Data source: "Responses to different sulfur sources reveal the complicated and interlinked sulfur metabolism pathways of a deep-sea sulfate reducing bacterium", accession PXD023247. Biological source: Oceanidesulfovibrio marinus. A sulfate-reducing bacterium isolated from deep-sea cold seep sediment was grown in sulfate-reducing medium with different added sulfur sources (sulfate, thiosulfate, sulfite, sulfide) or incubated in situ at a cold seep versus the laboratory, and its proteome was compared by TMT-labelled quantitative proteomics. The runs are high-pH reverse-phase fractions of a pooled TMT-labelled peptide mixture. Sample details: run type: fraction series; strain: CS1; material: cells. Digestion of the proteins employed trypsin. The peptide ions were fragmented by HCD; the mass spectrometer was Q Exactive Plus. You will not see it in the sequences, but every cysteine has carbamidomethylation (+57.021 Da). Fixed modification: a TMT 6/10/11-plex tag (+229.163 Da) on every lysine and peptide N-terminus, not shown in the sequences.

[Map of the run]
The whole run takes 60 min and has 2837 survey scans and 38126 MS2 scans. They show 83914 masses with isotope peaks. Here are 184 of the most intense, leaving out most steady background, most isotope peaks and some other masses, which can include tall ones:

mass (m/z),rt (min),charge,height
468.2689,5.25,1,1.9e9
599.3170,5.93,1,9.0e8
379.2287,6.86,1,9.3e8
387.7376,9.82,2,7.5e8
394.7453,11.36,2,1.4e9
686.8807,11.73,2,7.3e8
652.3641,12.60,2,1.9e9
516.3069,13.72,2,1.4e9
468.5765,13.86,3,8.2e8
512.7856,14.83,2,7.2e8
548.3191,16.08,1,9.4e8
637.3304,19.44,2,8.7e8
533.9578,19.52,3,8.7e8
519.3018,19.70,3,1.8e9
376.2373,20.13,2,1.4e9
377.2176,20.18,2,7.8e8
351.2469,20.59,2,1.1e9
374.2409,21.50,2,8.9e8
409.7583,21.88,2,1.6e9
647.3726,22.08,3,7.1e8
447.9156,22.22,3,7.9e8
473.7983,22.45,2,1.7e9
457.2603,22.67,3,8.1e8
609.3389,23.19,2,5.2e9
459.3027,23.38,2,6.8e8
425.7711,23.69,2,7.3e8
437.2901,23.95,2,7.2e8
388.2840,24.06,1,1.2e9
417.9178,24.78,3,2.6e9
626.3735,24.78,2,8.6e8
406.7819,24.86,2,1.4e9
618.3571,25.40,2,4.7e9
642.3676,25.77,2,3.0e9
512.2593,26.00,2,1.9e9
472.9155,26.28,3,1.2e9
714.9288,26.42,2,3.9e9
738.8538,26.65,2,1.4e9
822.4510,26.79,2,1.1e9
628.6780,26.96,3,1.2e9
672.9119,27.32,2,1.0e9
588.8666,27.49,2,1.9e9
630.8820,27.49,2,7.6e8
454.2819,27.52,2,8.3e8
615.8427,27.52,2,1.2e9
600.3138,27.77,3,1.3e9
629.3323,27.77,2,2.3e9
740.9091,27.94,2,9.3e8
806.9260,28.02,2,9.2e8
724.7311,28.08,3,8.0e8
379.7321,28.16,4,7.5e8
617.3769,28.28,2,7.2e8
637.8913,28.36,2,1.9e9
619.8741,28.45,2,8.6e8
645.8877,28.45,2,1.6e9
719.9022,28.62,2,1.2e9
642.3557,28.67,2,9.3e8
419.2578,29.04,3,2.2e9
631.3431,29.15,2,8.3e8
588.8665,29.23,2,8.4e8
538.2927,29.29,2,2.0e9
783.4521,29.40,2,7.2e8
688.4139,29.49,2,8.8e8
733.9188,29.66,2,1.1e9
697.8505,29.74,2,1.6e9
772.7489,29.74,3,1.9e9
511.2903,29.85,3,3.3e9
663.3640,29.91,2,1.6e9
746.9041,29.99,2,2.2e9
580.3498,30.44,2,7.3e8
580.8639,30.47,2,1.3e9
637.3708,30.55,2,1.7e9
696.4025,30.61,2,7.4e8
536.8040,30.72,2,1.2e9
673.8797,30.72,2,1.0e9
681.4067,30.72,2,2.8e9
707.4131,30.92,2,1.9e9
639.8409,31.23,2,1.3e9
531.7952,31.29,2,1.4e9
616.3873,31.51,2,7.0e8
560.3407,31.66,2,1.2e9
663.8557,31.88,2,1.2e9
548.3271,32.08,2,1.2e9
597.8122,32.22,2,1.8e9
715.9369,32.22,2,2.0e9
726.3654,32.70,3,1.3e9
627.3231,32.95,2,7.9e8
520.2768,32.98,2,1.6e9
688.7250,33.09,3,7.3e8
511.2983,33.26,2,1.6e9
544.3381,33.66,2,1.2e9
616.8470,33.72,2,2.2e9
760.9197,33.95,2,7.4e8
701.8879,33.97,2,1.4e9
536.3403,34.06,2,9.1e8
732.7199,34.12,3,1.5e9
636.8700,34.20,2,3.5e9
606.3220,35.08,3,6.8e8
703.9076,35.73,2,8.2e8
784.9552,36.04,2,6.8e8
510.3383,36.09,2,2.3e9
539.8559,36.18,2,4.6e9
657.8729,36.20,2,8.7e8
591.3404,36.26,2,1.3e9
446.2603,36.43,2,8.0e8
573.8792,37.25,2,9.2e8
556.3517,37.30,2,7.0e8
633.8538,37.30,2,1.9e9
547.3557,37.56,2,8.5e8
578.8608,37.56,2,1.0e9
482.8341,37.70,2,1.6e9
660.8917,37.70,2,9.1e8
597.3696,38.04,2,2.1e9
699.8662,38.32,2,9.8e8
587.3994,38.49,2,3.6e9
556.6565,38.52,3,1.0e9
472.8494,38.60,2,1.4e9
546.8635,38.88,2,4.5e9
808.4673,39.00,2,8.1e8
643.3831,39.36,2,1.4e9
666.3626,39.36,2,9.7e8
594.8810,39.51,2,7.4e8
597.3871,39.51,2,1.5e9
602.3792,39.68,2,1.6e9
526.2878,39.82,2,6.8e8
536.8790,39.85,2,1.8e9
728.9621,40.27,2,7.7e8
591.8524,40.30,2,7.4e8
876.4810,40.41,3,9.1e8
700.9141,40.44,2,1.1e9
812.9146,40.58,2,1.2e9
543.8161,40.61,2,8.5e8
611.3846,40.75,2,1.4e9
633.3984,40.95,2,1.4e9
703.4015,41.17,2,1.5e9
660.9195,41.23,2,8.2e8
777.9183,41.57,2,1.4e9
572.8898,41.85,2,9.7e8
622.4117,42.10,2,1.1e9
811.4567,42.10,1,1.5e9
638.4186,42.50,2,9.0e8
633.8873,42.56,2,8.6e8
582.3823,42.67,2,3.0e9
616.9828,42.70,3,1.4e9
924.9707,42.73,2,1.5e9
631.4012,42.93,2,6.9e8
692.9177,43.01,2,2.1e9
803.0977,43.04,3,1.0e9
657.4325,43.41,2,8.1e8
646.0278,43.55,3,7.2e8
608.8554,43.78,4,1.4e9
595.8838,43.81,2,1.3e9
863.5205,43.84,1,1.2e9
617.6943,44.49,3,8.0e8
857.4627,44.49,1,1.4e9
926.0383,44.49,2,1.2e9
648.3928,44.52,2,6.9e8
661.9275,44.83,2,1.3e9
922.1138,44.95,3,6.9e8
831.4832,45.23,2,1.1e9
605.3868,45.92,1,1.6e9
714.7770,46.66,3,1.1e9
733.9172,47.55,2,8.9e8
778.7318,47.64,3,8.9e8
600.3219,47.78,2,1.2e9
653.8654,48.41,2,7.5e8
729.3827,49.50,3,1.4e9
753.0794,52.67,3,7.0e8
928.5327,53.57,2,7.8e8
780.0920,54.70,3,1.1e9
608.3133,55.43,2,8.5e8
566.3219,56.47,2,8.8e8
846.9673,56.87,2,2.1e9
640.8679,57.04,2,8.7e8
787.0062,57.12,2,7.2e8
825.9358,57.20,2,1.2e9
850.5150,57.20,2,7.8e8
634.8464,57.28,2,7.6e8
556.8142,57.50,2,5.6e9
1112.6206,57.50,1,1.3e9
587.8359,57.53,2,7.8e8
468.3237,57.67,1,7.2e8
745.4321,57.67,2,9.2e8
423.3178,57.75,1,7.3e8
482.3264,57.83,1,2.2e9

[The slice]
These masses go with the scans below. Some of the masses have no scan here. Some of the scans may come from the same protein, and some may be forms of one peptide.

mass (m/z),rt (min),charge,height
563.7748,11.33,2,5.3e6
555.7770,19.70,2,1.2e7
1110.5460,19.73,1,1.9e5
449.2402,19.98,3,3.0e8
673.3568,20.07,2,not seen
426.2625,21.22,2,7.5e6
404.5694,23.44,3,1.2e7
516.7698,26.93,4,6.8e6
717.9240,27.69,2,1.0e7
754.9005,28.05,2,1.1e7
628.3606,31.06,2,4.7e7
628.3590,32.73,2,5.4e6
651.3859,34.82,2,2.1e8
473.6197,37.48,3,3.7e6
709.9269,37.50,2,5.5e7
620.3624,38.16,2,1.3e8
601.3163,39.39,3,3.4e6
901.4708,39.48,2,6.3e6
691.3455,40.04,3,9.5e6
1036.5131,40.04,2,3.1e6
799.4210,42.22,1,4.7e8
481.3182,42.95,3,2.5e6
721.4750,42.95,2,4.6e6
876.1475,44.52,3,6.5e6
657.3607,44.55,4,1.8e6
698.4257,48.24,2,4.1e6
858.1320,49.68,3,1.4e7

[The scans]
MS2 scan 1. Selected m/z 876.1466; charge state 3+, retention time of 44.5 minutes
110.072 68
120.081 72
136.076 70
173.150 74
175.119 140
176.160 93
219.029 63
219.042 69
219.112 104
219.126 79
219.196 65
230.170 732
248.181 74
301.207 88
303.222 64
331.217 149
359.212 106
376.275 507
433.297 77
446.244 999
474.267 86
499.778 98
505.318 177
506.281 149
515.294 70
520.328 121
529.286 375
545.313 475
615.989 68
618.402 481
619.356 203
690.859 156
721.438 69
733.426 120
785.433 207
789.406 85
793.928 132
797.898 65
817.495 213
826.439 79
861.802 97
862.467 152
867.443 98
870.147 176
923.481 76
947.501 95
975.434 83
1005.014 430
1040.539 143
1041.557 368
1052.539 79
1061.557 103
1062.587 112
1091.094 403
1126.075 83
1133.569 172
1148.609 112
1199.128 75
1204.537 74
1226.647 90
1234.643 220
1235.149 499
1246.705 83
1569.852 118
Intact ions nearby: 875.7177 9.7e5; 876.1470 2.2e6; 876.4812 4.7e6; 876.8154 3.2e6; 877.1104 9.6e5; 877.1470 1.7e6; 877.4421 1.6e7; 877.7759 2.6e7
Sequences that fit:
1. TDVPMQRPPELASLEDIEK | almost certain
From: GAF domain-containing protein (DQK91_03645, A0A6P1ZNC3)
Assigned peaks: {"376.275": "y1", "505.318": "y2", "618.402": "y3", "733.426": "y4", "862.467": "y5", "1062.587": "y7", "1246.705": "y9", "1569.852": "y12", "785.433": "y12 2+", "1041.557": "y16 2+", "1091.094": "y17 2+", "1148.609": "y18 2+", "331.217": "b1", "446.244": "b2", "545.313": "b3", "529.286": "b7 2+", "690.859": "b10 2+", "826.439": "b13 2+", "947.501": "b15 2+", "1005.014": "b16 2+", "1061.557": "b17 2+", "1126.075": "b18 2+", "1040.539": "b7-NH3", "1234.643": "b9-NH3", "303.222": "a1", "870.147": "parent-H2O 3+", "230.170": "whole tag"}

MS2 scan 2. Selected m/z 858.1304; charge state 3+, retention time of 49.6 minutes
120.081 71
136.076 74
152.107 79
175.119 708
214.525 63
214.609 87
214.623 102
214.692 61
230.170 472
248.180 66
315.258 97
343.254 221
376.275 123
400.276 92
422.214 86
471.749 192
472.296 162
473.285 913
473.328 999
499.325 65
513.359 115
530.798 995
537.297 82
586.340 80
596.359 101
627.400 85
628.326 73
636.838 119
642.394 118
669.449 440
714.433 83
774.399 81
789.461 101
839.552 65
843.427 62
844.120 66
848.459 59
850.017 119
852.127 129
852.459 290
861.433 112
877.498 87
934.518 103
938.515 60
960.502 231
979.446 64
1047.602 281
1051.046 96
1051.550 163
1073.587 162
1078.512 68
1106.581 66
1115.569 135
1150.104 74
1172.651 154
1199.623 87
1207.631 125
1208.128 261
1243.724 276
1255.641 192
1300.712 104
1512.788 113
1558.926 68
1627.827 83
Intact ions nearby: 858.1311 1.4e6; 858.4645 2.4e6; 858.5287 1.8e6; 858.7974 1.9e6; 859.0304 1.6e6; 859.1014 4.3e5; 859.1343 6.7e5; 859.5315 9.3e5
Sequences that fit:
1. LENGMSVLVQPDDRFPLASVR | almost certain
From: Insulinase family protein (E8L03_07705, A0ABX6NDZ7)
Assigned peaks: {"175.119": "y1", "642.394": "y6", "789.461": "y7", "473.285": "y8 2+", "530.798": "y9 2+", "636.838": "y11 2+", "1051.046": "y19 2+", "1115.569": "y20 2+", "343.254": "b1", "472.296": "b2", "586.340": "b3", "774.399": "b5", "861.433": "b6", "960.502": "b7", "1073.587": "b8", "1172.651": "b9", "1300.712": "b10", "1512.788": "b12", "1627.827": "b13", "1106.581": "b18 2+", "1150.104": "b19 2+", "1255.641": "y11-NH3", "628.326": "y11-NH3 2+", "843.427": "b6-H2O", "315.258": "a1", "852.127": "parent-H2O 3+", "852.459": "parent-NH3 3+", "120.081": "imm(F)", "230.170": "whole tag", "1051.550": "y19 2+ isotope"}

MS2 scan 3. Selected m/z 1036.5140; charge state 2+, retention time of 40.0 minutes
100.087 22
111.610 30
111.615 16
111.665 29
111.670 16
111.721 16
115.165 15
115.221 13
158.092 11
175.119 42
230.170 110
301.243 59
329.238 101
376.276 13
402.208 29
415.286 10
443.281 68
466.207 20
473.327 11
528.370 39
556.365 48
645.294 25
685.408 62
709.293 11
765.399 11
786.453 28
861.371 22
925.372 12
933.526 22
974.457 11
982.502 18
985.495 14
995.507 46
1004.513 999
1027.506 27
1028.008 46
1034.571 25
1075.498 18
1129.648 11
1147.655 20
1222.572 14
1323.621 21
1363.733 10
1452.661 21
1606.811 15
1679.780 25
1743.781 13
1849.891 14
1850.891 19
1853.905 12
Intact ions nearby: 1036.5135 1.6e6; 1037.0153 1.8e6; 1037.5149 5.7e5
Sequences that fit:
1. VNIETFTISENESGM[Oxidation]R | almost certain
From: Ribosome hibernation promoting factor (raiA, A0A6P1ZEK0)
Assigned peaks: {"175.119": "y1", "466.207": "y4", "709.293": "y6", "925.372": "y8", "1743.781": "y15", "329.238": "b1", "443.281": "b2", "556.365": "b3", "685.408": "b4", "786.453": "b5", "933.526": "b6", "1034.571": "b7", "1147.655": "b8", "1363.733": "b10", "1606.811": "b12", "158.092": "y1-NH3", "402.208": "y4-CH4SO", "645.294": "y6-CH4SO", "861.371": "y8-CH4SO", "974.457": "y9-CH4SO", "1075.498": "y10-CH4SO", "1222.572": "y11-CH4SO", "1323.621": "y12-CH4SO", "1452.661": "y13-CH4SO", "1679.780": "y15-CH4SO", "1129.648": "b8-H2O", "301.243": "a1", "415.286": "a2", "528.370": "a3", "1004.513": "parent-CH4SO 2+", "1027.506": "parent-H2O 2+", "230.170": "whole tag", "1028.008": "parent-H2O 2+ isotope"}

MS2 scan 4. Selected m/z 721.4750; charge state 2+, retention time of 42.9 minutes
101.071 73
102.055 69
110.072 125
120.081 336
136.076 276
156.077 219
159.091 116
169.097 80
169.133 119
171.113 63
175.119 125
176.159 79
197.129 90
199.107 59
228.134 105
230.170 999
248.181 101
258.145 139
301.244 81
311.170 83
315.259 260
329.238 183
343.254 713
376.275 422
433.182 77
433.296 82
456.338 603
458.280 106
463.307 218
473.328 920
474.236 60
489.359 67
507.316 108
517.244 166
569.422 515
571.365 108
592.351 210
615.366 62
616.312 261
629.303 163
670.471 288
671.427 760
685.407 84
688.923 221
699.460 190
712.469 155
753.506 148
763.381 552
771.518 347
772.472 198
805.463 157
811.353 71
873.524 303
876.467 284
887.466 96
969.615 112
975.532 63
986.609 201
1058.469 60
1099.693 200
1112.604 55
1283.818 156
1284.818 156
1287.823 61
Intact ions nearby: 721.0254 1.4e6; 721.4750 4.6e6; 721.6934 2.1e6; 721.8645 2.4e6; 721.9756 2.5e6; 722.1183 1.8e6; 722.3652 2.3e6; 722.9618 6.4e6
Sequences that fit:
1. ILLTTPTPK | almost certain
From: Insulinase family protein (E8L03_07705, A0ABX6NDZ7)
Assigned peaks: {"376.275": "y1", "473.328": "y2", "671.427": "y4", "772.472": "y5", "873.524": "y6", "986.609": "y7", "1099.693": "y8", "343.254": "b1", "456.338": "b2", "569.422": "b3", "670.471": "b4", "771.518": "b5", "969.615": "b7", "753.506": "b5-H2O", "315.259": "a1", "712.469": "parent-H2O 2+", "171.113": "TP-CO internal", "199.107": "TP internal", "230.170": "whole tag"}

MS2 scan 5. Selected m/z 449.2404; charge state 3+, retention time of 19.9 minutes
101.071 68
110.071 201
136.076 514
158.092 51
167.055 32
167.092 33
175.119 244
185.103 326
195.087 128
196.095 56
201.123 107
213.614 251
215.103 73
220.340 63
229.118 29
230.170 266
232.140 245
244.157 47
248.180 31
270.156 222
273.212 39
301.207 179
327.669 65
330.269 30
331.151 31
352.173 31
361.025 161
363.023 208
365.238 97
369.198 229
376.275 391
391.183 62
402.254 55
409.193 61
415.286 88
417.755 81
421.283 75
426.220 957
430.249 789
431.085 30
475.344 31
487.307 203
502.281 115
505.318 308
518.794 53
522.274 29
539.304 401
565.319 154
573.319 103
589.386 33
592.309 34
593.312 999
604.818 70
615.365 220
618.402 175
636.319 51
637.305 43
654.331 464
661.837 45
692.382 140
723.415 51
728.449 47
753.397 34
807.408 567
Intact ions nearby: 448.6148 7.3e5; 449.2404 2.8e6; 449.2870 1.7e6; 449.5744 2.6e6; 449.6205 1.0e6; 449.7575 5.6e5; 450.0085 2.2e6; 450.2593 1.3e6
Sequences that fit:
1. AEYVDLGHGR | almost certain
From: Insulinase family protein (E8L03_07705, A0ABX6NDZ7)
Assigned peaks: {"175.119": "y1", "232.140": "y2", "369.198": "y3", "185.103": "y3 2+", "426.220": "y4", "213.614": "y4 2+", "539.304": "y5", "270.156": "y5 2+", "654.331": "y6", "327.669": "y6 2+", "753.397": "y7", "301.207": "b1", "430.249": "b2", "593.312": "b3", "692.382": "b4", "807.408": "b5", "158.092": "y1-NH3", "352.173": "y3-NH3", "409.193": "y4-NH3", "522.274": "y5-NH3", "636.319": "y6-H2O", "637.305": "y6-NH3", "273.212": "a1", "402.254": "a2", "565.319": "a3", "167.092": "GH-CO internal", "195.087": "GH internal", "201.123": "DL-CO internal", "215.103": "VD internal", "229.118": "DL internal", "110.071": "imm(H)", "136.076": "imm(Y)", "230.170": "whole tag"}

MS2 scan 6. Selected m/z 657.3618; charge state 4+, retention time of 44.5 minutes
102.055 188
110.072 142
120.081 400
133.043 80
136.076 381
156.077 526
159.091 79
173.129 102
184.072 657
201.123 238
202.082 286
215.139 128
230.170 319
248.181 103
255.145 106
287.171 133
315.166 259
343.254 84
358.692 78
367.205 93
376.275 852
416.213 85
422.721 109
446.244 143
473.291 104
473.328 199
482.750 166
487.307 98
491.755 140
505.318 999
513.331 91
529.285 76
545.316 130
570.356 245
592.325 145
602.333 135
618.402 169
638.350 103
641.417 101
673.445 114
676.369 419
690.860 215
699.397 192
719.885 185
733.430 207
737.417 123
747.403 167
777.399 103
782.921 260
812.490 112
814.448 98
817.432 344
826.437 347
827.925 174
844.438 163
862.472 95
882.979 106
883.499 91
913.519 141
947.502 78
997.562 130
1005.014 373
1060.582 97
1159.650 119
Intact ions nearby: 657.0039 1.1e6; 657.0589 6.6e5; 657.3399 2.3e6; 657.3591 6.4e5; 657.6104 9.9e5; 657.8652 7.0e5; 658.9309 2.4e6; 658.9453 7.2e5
The same neutral mass as scan 1, in a different charge state and at about the same time. Recurring here: that scan's b13 2+, b15 2+, b16 2+, y1, y2, y3, y4 and y5.
Sequences that fit:
1. TDVPMQRPPELASLEDIEK | almost certain
From: GAF domain-containing protein (DQK91_03645, A0A6P1ZNC3)
Assigned peaks: {"376.275": "y1", "505.318": "y2", "618.402": "y3", "733.430": "y4", "862.472": "y5", "446.244": "b2", "545.316": "b3", "529.285": "b7 2+", "690.860": "b10 2+", "747.403": "b11 2+", "782.921": "b12 2+", "826.437": "b13 2+", "882.979": "b14 2+", "947.502": "b15 2+", "1005.014": "b16 2+", "487.307": "y2-H2O", "817.432": "b13-H2O 2+", "102.055": "imm(E)", "230.170": "whole tag"}

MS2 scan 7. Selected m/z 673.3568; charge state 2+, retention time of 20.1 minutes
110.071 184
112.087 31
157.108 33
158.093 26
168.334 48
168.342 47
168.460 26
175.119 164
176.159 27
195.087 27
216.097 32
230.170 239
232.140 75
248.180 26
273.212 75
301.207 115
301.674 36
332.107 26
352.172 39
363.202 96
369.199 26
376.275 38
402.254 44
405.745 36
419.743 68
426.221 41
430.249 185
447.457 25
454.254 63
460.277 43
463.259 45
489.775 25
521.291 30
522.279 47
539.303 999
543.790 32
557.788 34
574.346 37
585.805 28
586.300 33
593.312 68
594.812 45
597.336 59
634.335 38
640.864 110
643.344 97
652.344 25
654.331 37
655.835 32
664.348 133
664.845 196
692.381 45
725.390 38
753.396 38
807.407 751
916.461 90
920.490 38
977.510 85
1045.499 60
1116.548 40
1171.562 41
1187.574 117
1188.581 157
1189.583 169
The same neutral mass as scan 5, in a different charge state and at about the same time. The peaks in common include that scan's b5, y1, y2, y3, y4, y5, y6 and y7.
Sequences that fit:
1. AEYVDLGHGR | almost certain
From: Insulinase family protein (E8L03_07705, A0ABX6NDZ7)
Assigned peaks: {"175.119": "y1", "232.140": "y2", "369.199": "y3", "426.221": "y4", "539.303": "y5", "654.331": "y6", "753.396": "y7", "916.461": "y8", "1045.499": "y9", "301.207": "b1", "430.249": "b2", "593.312": "b3", "692.381": "b4", "807.407": "b5", "920.490": "b6", "977.510": "b7", "557.788": "b8 2+", "586.300": "b9 2+", "157.108": "y1-H2O", "158.093": "y1-NH3", "352.172": "y3-NH3", "522.279": "y5-NH3", "273.212": "a1", "402.254": "a2", "664.348": "parent-H2O 2+", "664.845": "parent-NH3 2+", "195.087": "GH internal", "110.071": "imm(H)", "112.087": "imm(R-NH3)", "230.170": "whole tag"}

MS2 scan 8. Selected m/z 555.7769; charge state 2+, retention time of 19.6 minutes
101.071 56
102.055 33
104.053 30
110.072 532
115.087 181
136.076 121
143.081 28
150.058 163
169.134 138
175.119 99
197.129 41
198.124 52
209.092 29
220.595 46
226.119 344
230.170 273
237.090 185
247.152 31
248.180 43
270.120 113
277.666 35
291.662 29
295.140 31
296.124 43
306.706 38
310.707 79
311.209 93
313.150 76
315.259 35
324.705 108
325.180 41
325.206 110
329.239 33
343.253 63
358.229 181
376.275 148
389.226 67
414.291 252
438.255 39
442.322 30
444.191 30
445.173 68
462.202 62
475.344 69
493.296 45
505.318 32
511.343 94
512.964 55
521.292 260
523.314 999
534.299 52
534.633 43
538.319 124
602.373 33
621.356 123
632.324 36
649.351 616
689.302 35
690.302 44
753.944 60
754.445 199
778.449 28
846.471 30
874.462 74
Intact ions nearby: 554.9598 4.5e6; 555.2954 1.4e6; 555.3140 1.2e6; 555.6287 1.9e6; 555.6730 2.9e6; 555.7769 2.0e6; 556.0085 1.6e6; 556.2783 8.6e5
Sequences that fit:
1. QYQPQSM | highly likely
From: Insulinase family protein (E8L03_07705, A0ABX6NDZ7)
Assigned peaks: {"150.058": "y1", "237.090": "y2", "462.202": "y4", "358.229": "b1", "521.292": "b2", "649.351": "b3", "874.462": "b5", "444.191": "y4-H2O", "445.173": "y4-NH3", "632.324": "b3-NH3", "493.296": "a2", "621.356": "a3", "846.471": "a5", "295.140": "PQS-H2O internal", "313.150": "PQS internal", "101.071": "imm(Q)", "104.053": "imm(M)", "136.076": "imm(Y)", "230.170": "whole tag"}

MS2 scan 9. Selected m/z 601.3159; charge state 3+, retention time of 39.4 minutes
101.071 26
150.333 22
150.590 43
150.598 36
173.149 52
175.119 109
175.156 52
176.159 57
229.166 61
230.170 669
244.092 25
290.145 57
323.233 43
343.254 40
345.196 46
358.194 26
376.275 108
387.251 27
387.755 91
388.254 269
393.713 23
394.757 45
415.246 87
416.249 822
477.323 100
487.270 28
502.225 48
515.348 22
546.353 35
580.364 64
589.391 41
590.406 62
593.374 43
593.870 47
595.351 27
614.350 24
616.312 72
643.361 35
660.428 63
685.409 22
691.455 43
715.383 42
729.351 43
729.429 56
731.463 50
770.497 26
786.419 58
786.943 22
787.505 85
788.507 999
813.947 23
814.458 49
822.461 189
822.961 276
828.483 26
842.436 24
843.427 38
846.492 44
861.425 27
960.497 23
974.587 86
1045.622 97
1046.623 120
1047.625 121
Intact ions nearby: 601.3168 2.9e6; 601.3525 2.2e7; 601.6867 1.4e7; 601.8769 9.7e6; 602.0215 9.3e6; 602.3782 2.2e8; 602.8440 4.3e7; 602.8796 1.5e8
Compared with scan 2, the neutral mass is about 770.44 Da lighter. The peaks in common include that scan's b1, b6, b7 and y1.
Sequences that fit:
1. LENGMSVLVQPDDR | highly likely
From: Insulinase family protein (E8L03_07705, A0ABX6NDZ7)
Assigned peaks: {"175.119": "y1", "290.145": "y2", "502.225": "y4", "729.351": "y6", "842.436": "y7", "343.254": "b1", "643.361": "b4", "861.425": "b6", "960.497": "b7", "843.427": "b6-H2O", "101.071": "imm(Q)", "230.170": "whole tag"}
Probably mixed in: DAAEVALEEIKR [z=3] - b3 487.270, b4 616.312, b5 715.383, b6 786.419

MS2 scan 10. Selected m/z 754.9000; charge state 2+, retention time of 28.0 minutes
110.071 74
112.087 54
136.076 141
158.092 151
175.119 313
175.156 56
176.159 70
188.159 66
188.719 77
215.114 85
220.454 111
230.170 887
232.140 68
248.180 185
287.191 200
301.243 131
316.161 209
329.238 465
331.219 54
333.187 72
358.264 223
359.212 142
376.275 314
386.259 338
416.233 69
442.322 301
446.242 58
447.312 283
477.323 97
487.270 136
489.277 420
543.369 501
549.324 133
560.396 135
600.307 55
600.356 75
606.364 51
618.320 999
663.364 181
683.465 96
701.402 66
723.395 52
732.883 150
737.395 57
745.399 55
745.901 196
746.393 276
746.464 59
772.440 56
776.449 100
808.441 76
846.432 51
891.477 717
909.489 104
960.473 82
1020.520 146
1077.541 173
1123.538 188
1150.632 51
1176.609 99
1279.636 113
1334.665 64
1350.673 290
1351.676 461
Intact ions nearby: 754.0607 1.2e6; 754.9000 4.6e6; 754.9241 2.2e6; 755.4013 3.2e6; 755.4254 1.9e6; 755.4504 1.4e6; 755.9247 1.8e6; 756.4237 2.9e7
Sequences that fit:
1. GVYNLDEGVTGR | almost certain
From: GAF domain-containing protein (DQK91_03645, A0A6P1ZNC3)
Assigned peaks: {"175.119": "y1", "232.140": "y2", "333.187": "y3", "489.277": "y5", "618.320": "y6", "846.432": "y8", "960.473": "y9", "1123.538": "y10", "287.191": "b1", "386.259": "b2", "549.324": "b3", "663.364": "b4", "776.449": "b5", "891.477": "b6", "1020.520": "b7", "1077.541": "b8", "1176.609": "b9", "1334.665": "b11", "158.092": "y1-NH3", "215.114": "y2-NH3", "316.161": "y3-NH3", "600.307": "y6-H2O", "358.264": "a2", "112.087": "imm(R-NH3)", "136.076": "imm(Y)", "230.170": "whole tag"}

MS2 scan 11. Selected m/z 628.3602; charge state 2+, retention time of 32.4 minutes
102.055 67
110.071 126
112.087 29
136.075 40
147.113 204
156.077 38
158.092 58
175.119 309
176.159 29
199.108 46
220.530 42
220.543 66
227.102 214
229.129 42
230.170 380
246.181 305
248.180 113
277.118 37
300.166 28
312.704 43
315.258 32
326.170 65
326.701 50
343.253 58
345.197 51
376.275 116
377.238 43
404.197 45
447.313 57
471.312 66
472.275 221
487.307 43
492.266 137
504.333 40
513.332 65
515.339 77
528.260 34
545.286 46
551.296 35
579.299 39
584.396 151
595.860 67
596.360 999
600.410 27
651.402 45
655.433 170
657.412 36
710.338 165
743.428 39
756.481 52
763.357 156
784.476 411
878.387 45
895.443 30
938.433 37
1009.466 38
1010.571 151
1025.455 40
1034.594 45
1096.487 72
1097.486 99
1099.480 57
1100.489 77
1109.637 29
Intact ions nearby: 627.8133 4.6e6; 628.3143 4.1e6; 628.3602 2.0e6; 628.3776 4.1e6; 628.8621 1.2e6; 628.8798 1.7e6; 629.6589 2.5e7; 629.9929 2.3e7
Sequences that fit:
1. DM[Oxidation]IFGAK | highly likely
From: Insulinase family protein (E8L03_07705, A0ABX6NDZ7)
Assigned peaks: {"376.275": "y1", "447.313": "y2", "504.333": "y3", "651.402": "y4", "345.197": "b1", "487.307": "y3-NH3", "596.360": "parent-CH4SO 2+", "230.170": "whole tag"}
Probably mixed in: FDSMPMAAR [z=2] - y1 175.119, b2 492.266, y5 545.286, b3 579.299, b4 710.338, y7 763.357, y8 878.387, b6 938.433, b7 1009.466

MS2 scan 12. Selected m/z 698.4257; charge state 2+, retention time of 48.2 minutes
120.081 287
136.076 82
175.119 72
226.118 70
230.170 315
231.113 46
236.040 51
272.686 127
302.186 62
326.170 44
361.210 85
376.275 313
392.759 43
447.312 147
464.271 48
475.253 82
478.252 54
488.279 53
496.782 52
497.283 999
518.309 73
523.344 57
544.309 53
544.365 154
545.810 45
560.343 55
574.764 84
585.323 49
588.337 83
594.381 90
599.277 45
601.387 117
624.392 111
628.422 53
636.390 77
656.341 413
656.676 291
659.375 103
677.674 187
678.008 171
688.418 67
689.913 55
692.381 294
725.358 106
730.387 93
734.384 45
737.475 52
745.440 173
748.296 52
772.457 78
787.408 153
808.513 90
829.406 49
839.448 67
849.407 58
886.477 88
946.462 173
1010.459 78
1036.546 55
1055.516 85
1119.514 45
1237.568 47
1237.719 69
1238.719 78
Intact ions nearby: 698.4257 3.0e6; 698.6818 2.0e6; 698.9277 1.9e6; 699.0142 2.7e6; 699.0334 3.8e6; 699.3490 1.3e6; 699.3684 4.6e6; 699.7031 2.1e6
Sequences that fit:
1. MNIAITFK | almost certain
From: Ribosome hibernation promoting factor (raiA, A0A6P1ZEK0)
Assigned peaks: {"376.275": "y1", "523.344": "y2", "624.392": "y3", "737.475": "y4", "808.513": "y5", "361.210": "b1", "475.253": "b2", "588.337": "b3", "659.375": "b4", "772.457": "b5", "560.343": "a3", "689.913": "parent-NH3 2+", "120.081": "imm(F)", "230.170": "whole tag"}

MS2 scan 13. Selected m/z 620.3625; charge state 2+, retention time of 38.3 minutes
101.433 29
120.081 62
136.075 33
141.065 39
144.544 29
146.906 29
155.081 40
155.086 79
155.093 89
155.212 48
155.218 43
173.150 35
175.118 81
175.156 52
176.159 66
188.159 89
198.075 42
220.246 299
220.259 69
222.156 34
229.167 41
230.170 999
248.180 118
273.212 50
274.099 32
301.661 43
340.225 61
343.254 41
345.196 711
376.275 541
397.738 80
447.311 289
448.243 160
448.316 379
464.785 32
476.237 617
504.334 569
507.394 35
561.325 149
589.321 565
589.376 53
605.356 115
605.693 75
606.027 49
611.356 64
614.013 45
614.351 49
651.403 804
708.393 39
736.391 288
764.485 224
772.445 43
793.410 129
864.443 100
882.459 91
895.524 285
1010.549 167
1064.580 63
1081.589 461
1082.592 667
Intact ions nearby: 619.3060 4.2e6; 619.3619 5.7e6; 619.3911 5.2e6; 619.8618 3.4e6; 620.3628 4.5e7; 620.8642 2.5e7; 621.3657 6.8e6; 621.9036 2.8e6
Against scan 11, the neutral mass is about 16.00 Da lighter. Shared peaks include that scan's b1, y1, y2, y3 and y4.
Sequences that fit:
1. DMIFGAK | almost certain
From: Insulinase family protein (E8L03_07705, A0ABX6NDZ7)
Assigned peaks: {"376.275": "y1", "447.311": "y2", "504.334": "y3", "651.403": "y4", "764.485": "y5", "895.524": "y6", "345.196": "b1", "476.237": "b2", "589.321": "b3", "736.391": "b4", "793.410": "b5", "864.443": "b6", "448.243": "a2", "561.325": "a3", "708.393": "a4", "611.356": "parent-H2O 2+", "120.081": "imm(F)", "230.170": "whole tag"}

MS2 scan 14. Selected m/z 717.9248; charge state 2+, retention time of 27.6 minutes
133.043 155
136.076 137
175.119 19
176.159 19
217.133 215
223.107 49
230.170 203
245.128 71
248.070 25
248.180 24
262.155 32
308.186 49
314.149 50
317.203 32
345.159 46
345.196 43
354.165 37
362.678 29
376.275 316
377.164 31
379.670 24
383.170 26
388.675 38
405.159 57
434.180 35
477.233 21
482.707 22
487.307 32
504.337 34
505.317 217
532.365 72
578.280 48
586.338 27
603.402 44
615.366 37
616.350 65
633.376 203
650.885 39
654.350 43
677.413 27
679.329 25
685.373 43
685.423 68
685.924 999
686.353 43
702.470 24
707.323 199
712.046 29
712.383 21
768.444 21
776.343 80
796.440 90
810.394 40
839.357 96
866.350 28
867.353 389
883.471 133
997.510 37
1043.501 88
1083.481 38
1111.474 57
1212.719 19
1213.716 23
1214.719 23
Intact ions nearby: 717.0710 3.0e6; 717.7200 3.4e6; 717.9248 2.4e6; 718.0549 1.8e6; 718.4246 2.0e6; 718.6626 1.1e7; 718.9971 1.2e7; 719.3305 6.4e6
Sequences that fit:
1. DM[Oxidation]LQVVQK | highly likely
From: Insulinase family protein (E8L03_07705, A0ABX6NDZ7)
Assigned peaks: {"376.275": "y1", "504.337": "y2", "603.402": "y3", "702.470": "y4", "345.196": "b1", "487.307": "y2-NH3", "768.444": "b5-CH4SO", "317.203": "a1", "685.924": "parent-CH4SO 2+", "230.170": "whole tag"}
Probably mixed in: SCTECPFCSYQEK [z=3] - b2 477.233, y2 505.317, b3 578.280, y3 633.376, b4 707.323, y4 796.440, b5 867.353, y5 883.471, y6 1043.501, b7 1111.474

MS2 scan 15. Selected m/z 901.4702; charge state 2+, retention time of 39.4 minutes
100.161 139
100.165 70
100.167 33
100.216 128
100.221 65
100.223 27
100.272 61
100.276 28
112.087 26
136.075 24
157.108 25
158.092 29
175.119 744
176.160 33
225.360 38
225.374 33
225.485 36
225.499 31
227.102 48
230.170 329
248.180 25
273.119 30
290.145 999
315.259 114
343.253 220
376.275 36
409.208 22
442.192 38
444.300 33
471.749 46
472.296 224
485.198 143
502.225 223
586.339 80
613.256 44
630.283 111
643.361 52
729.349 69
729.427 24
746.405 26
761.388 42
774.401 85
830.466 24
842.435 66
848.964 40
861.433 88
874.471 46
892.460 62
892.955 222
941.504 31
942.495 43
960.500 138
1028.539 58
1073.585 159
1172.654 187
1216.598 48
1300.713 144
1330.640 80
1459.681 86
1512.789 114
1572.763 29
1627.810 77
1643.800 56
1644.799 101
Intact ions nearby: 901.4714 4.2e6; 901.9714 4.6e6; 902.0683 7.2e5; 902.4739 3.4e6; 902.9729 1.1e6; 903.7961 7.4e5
The same neutral mass as scan 9, at another charge and at about the same time. Shared peaks include that scan's b4, b6, b7, y1, y2, y4, y6 and y7.
Sequences that fit:
1. LENGMSVLVQPDDR | almost certain
From: Insulinase family protein (E8L03_07705, A0ABX6NDZ7)
Assigned peaks: {"175.119": "y1", "290.145": "y2", "502.225": "y4", "630.283": "y5", "729.349": "y6", "842.435": "y7", "941.504": "y8", "1028.539": "y9", "1216.598": "y11", "1330.640": "y12", "1459.681": "y13", "343.253": "b1", "472.296": "b2", "586.339": "b3", "643.361": "b4", "774.401": "b5", "861.433": "b6", "960.500": "b7", "1073.585": "b8", "1172.654": "b9", "1300.713": "b10", "1512.789": "b12", "1627.810": "b13", "157.108": "y1-H2O", "158.092": "y1-NH3", "273.119": "y2-NH3", "485.198": "y4-NH3", "613.256": "y5-NH3", "942.495": "b7-H2O", "315.259": "a1", "444.300": "a2", "746.405": "a5", "892.460": "parent-H2O 2+", "892.955": "parent-NH3 2+", "112.087": "imm(R-NH3)", "230.170": "whole tag"}

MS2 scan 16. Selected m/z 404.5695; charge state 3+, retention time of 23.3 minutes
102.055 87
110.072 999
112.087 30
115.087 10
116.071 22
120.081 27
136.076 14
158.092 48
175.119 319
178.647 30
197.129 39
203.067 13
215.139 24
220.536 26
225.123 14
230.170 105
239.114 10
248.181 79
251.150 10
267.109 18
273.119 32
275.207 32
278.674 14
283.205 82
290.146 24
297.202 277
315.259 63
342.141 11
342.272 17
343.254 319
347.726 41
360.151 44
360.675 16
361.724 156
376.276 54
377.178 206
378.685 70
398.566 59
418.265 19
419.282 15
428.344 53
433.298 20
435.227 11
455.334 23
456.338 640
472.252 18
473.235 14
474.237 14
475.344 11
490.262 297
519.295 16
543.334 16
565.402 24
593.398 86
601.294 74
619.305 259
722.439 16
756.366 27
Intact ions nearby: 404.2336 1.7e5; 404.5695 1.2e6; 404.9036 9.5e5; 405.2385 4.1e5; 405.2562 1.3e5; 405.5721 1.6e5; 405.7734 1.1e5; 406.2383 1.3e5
Sequences that fit:
1. IIHELSDR | almost certain
From: GAF domain-containing protein (DQK91_03645, A0A6P1ZNC3)
Assigned peaks: {"175.119": "y1", "290.146": "y2", "377.178": "y3", "490.262": "y4", "619.305": "y5", "756.366": "y6", "378.685": "y6 2+", "435.227": "y7 2+", "343.254": "b1", "456.338": "b2", "593.398": "b3", "297.202": "b3 2+", "722.439": "b4", "361.724": "b4 2+", "418.265": "b5 2+", "519.295": "b7 2+", "158.092": "y1-NH3", "273.119": "y2-NH3", "360.151": "y3-NH3", "472.252": "y4-H2O", "473.235": "y4-NH3", "601.294": "y5-H2O", "315.259": "a1", "428.344": "a2", "565.402": "a3", "398.566": "parent-H2O 3+", "203.067": "SD internal", "239.114": "HE-CO internal", "251.150": "IH internal", "267.109": "HE internal", "102.055": "imm(E)", "110.072": "imm(H)", "112.087": "imm(R-NH3)", "230.170": "whole tag"}

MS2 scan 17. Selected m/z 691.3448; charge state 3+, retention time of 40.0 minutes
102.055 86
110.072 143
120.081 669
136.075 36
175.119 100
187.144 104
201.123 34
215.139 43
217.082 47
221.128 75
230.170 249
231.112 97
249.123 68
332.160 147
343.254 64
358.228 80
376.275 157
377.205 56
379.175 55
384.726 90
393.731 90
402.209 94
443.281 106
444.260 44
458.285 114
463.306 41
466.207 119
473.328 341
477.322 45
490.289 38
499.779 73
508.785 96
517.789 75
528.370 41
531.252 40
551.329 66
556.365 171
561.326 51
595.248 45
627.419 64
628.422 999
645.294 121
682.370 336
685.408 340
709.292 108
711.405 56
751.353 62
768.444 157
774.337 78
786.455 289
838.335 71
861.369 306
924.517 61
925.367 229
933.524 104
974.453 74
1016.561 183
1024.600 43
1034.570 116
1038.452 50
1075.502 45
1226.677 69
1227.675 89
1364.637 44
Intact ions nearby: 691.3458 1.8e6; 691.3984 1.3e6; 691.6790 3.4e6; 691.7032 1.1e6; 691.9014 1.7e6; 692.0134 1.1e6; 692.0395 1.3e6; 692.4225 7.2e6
Same neutral mass as scan 3, in a different charge state and at about the same time. Recurring here: that scan's b4, b5, b6, b7, y1, y4, y6 and y8.
Sequences that fit:
1. VNIETFTISENESGM[Oxidation]R | almost certain
From: Ribosome hibernation promoting factor (raiA, A0A6P1ZEK0)
Assigned peaks: {"175.119": "y1", "379.175": "y3", "466.207": "y4", "595.248": "y5", "709.292": "y6", "838.335": "y7", "925.367": "y8", "1038.452": "y9", "443.281": "b2", "556.365": "b3", "685.408": "b4", "786.455": "b5", "933.524": "b6", "1034.570": "b7", "402.209": "y4-CH4SO", "531.252": "y5-CH4SO", "645.294": "y6-CH4SO", "774.337": "y7-CH4SO", "861.369": "y8-CH4SO", "974.453": "y9-CH4SO", "1075.502": "y10-CH4SO", "768.444": "b5-H2O", "1016.561": "b7-H2O", "528.370": "a3", "102.055": "imm(E)", "120.081": "imm(F)", "230.170": "whole tag"}

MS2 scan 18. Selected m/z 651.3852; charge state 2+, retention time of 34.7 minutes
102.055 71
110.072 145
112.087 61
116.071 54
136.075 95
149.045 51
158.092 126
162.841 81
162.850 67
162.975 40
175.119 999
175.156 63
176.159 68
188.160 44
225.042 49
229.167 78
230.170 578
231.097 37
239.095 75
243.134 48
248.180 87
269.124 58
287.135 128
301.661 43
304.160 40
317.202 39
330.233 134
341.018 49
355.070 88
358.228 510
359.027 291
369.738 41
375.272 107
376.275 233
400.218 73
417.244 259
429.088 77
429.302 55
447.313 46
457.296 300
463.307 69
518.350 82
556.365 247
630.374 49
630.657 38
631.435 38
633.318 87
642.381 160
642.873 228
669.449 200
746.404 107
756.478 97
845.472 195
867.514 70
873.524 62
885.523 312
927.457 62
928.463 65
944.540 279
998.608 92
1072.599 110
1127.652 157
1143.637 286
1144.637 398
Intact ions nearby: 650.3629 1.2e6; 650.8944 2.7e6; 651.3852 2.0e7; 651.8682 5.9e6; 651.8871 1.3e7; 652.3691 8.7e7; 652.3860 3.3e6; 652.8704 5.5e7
Sequences that fit:
1. QVVLSELER | almost certain
From: Insulinase family protein (E8L03_07705, A0ABX6NDZ7)
Assigned peaks: {"175.119": "y1", "304.160": "y2", "417.244": "y3", "633.318": "y5", "746.404": "y6", "845.472": "y7", "944.540": "y8", "358.228": "b1", "457.296": "b2", "556.365": "b3", "669.449": "b4", "756.478": "b5", "885.523": "b6", "998.608": "b7", "1127.652": "b8", "158.092": "y1-NH3", "287.135": "y2-NH3", "400.218": "y3-NH3", "867.514": "b6-H2O", "330.233": "a1", "429.302": "a2", "642.381": "parent-H2O 2+", "642.873": "parent-NH3 2+", "243.134": "EL internal", "102.055": "imm(E)", "112.087": "imm(R-NH3)", "230.170": "whole tag"}

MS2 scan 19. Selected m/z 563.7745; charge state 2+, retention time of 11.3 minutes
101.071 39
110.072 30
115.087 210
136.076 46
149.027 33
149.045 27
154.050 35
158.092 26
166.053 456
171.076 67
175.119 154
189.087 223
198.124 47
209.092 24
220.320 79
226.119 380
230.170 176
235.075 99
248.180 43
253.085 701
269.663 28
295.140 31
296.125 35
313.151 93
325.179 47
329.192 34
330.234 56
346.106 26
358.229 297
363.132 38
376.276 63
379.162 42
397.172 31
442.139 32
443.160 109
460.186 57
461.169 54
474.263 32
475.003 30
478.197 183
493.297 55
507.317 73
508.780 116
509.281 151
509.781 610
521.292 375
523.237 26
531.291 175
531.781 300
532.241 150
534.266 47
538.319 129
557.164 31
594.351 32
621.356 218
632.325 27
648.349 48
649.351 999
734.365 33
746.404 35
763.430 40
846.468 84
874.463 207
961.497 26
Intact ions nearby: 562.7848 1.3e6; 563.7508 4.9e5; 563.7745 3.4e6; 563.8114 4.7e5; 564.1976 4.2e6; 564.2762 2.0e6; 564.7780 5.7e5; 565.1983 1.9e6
Relative to scan 8, the neutral mass is about 16.00 Da heavier. The peaks in common include that scan's b1, b2, b3 and b5. Shifted by that mass: scan 8's y1 to 166.053, y2 to 253.085, y4 to 478.197.
Sequences that fit:
1. QYQPQSM[Oxidation] | almost certain
From: Insulinase family protein (E8L03_07705, A0ABX6NDZ7)
Assigned peaks: {"166.053": "y1", "253.085": "y2", "478.197": "y4", "358.229": "b1", "521.292": "b2", "649.351": "b3", "746.404": "b4", "874.463": "b5", "961.497": "b6", "189.087": "y2-CH4SO", "235.075": "y2-H2O", "363.132": "y3-H2O", "460.186": "y4-H2O", "461.169": "y4-NH3", "632.325": "b3-NH3", "330.234": "a1", "493.297": "a2", "621.356": "a3", "846.468": "a5", "198.124": "QP-CO internal", "226.119": "QP internal", "295.140": "PQS-H2O internal", "313.151": "PQS internal", "101.071": "imm(Q)", "136.076": "imm(Y)", "230.170": "whole tag"}

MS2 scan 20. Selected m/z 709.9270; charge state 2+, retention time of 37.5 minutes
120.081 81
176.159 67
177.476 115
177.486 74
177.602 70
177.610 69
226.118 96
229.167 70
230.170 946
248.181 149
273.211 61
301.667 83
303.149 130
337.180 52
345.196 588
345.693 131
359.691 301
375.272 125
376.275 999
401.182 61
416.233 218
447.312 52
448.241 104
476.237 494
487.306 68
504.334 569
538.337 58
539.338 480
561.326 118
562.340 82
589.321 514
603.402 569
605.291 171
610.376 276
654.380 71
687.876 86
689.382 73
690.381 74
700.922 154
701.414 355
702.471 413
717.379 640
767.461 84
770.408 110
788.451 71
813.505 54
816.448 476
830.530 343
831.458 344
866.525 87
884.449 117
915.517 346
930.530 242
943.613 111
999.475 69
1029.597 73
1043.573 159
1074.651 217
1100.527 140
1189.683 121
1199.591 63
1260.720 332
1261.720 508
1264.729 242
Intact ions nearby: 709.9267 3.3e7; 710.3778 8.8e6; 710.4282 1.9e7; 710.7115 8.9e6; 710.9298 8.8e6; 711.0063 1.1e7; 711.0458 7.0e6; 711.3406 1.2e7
Compared with scan 14, this peptide measures about 16.00 Da lighter. The peaks in common include that scan's b1, y1, y2, y3 and y4.
Sequences that fit:
1. DMLQVVQK | almost certain
From: Insulinase family protein (E8L03_07705, A0ABX6NDZ7)
Assigned peaks: {"376.275": "y1", "504.334": "y2", "603.402": "y3", "702.471": "y4", "830.530": "y5", "943.613": "y6", "1074.651": "y7", "345.196": "b1", "476.237": "b2", "589.321": "b3", "717.379": "b4", "816.448": "b5", "915.517": "b6", "1043.573": "b7", "487.306": "y2-NH3", "813.505": "y5-NH3", "448.241": "a2", "561.326": "a3", "689.382": "a4", "788.451": "a5", "700.922": "parent-H2O 2+", "701.414": "parent-NH3 2+", "230.170": "whole tag"}
Probably mixed in: GM[Oxidation]GNILVVTDNCAYK [z=3] - y2 539.338, b4 605.291, y3 610.376, y4 770.408, b6 831.458, y5 884.449, b7 930.530, y6 999.475, b8 1029.597, y7 1100.527, y8 1199.591

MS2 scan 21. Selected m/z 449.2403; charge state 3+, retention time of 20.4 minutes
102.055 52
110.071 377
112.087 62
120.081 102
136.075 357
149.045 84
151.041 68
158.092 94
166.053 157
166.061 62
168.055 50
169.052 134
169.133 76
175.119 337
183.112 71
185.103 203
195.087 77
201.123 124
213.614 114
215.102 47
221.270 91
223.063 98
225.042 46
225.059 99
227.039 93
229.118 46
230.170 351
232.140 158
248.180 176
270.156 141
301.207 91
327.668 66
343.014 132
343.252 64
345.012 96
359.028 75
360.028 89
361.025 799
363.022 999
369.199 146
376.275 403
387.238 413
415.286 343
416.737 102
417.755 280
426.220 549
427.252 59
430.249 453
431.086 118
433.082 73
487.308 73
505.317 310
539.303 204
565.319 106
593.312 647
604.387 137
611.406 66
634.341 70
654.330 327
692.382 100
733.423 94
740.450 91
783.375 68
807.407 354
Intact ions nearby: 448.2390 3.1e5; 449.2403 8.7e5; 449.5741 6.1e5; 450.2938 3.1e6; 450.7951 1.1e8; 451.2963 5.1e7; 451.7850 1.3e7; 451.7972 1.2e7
Same neutral mass as scan 7, in a different charge state and at about the same time. Recurring here: scan 7's b4, b5, y1, y2, y3, y4, y5 and y6.
Sequences that fit:
1. AEYVDLGHGR | almost certain
From: Insulinase family protein (E8L03_07705, A0ABX6NDZ7)
Assigned peaks: {"175.119": "y1", "232.140": "y2", "369.199": "y3", "185.103": "y3 2+", "426.220": "y4", "213.614": "y4 2+", "539.303": "y5", "270.156": "y5 2+", "654.330": "y6", "327.668": "y6 2+", "301.207": "b1", "430.249": "b2", "593.312": "b3", "692.382": "b4", "807.407": "b5", "158.092": "y1-NH3", "565.319": "a3", "195.087": "GH internal", "201.123": "DL-CO internal", "215.102": "VD internal", "229.118": "DL internal", "102.055": "imm(E)", "110.071": "imm(H)", "112.087": "imm(R-NH3)", "136.075": "imm(Y)", "230.170": "whole tag"}

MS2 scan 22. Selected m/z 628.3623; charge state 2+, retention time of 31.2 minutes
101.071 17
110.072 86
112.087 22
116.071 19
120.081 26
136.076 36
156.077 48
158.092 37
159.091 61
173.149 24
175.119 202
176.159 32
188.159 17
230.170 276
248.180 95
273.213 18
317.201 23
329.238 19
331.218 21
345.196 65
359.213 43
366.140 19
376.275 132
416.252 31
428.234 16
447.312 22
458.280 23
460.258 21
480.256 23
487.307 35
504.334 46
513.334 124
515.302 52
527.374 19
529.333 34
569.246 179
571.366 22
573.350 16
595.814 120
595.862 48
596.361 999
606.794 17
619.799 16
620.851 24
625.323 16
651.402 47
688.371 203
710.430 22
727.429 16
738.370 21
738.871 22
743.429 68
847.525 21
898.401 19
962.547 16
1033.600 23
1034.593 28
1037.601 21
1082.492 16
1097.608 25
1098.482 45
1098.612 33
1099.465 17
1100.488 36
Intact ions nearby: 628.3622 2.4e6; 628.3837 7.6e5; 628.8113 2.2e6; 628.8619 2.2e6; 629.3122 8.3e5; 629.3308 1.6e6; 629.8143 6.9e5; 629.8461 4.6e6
Same precursor as scan 11. Recurring here: that scan's b1, y1, y2, y3 and y4.
Sequences that fit:
1. DM[Oxidation]IFGAK | highly likely
From: Insulinase family protein (E8L03_07705, A0ABX6NDZ7)
Assigned peaks: {"376.275": "y1", "447.312": "y2", "504.334": "y3", "651.402": "y4", "345.196": "b1", "487.307": "y3-NH3", "847.525": "y6-CH4SO", "428.234": "b2-CH4SO", "317.201": "a1", "596.361": "parent-CH4SO 2+", "120.081": "imm(F)", "230.170": "whole tag"}

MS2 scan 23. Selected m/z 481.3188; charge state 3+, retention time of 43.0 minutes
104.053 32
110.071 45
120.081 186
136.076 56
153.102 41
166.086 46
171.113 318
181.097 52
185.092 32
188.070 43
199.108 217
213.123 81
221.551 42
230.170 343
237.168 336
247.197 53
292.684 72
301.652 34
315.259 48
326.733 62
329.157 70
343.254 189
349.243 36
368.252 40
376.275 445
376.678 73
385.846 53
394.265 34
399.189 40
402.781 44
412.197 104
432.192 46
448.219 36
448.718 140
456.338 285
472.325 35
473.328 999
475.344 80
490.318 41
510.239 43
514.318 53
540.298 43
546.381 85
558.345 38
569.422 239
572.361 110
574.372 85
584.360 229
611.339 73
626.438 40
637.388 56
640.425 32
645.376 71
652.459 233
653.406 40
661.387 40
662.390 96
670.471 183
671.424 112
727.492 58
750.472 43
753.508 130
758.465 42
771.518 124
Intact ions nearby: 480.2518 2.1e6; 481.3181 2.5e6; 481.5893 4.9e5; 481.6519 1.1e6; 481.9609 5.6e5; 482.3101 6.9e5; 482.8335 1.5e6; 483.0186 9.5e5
The same neutral mass as scan 4, at another charge and at about the same time. Shared peaks include that scan's b1, b2, b3, b4, b5, y1, y2 and y4.
Sequences that fit:
1. ILLTTPTPK | almost certain
From: Insulinase family protein (E8L03_07705, A0ABX6NDZ7)
Assigned peaks: {"376.275": "y1", "473.328": "y2", "237.168": "y2 2+", "574.372": "y3", "671.424": "y4", "343.254": "b1", "456.338": "b2", "569.422": "b3", "670.471": "b4", "771.518": "b5", "652.459": "b4-H2O", "753.508": "b5-H2O", "315.259": "a1", "171.113": "TP-CO internal", "181.097": "TP-H2O internal", "199.108": "TP internal", "230.170": "whole tag"}

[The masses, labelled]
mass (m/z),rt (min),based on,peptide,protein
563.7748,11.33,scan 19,QYQPQSM[Oxidation],Insulinase family protein (A0ABX6NDZ7)
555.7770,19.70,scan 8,QYQPQSM,Insulinase family protein (A0ABX6NDZ7)
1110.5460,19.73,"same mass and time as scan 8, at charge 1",QYQPQSM,Insulinase family protein (A0ABX6NDZ7)
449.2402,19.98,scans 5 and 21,AEYVDLGHGR,Insulinase family protein (A0ABX6NDZ7)
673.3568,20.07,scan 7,AEYVDLGHGR,Insulinase family protein (A0ABX6NDZ7)
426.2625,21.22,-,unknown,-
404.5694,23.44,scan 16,IIHELSDR,GAF domain-containing protein (A0A6P1ZNC3)
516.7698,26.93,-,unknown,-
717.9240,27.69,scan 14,DM[Oxidation]LQVVQK,Insulinase family protein (A0ABX6NDZ7)
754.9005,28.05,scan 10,GVYNLDEGVTGR,GAF domain-containing protein (A0A6P1ZNC3)
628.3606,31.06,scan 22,DM[Oxidation]IFGAK,Insulinase family protein (A0ABX6NDZ7)
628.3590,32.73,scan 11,DM[Oxidation]IFGAK,Insulinase family protein (A0ABX6NDZ7)
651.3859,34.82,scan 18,QVVLSELER,Insulinase family protein (A0ABX6NDZ7)
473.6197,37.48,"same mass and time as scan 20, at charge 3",DMLQVVQK,Insulinase family protein (A0ABX6NDZ7)
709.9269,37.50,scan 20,DMLQVVQK,Insulinase family protein (A0ABX6NDZ7)
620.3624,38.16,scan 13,DMIFGAK,Insulinase family protein (A0ABX6NDZ7)
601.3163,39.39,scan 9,LENGMSVLVQPDDR,Insulinase family protein (A0ABX6NDZ7)
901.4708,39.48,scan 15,LENGMSVLVQPDDR,Insulinase family protein (A0ABX6NDZ7)
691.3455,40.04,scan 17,VNIETFTISENESGM[Oxidation]R,raiA
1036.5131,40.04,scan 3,VNIETFTISENESGM[Oxidation]R,raiA
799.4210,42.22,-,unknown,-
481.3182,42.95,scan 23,ILLTTPTPK,Insulinase family protein (A0ABX6NDZ7)
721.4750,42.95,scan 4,ILLTTPTPK,Insulinase family protein (A0ABX6NDZ7)
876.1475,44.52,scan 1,TDVPMQRPPELASLEDIEK,GAF domain-containing protein (A0A6P1ZNC3)
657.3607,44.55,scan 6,TDVPMQRPPELASLEDIEK,GAF domain-containing protein (A0A6P1ZNC3)
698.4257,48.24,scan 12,MNIAITFK,raiA
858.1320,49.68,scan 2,LENGMSVLVQPDDRFPLASVR,Insulinase family protein (A0ABX6NDZ7)

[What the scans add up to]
- Scans 1, 6, 10 and 16: 3 peptides of GAF domain-containing protein (DQK91_03645, A0A6P1ZNC3). These scans cover residues 74-85, 238-245 and 446-464 of its 511 residues.
- Scans 2, 4, 5, 7, 8, 9, 11, 13, 14, 15, 18, 19, 20, 21, 22 and 23: 8 peptides of Insulinase family protein (E8L03_07705, A0ABX6NDZ7). These scans cover residues 16-24, 40-60, 137-143, 154-162, 211-217, 468-475 and 498-507 of its 901 residues.
- Scans 3, 12 and 17: 2 peptides of Ribosome hibernation promoting factor (raiA, A0A6P1ZEK0). These scans cover residues 1-8 and 106-121 of its 181 residues.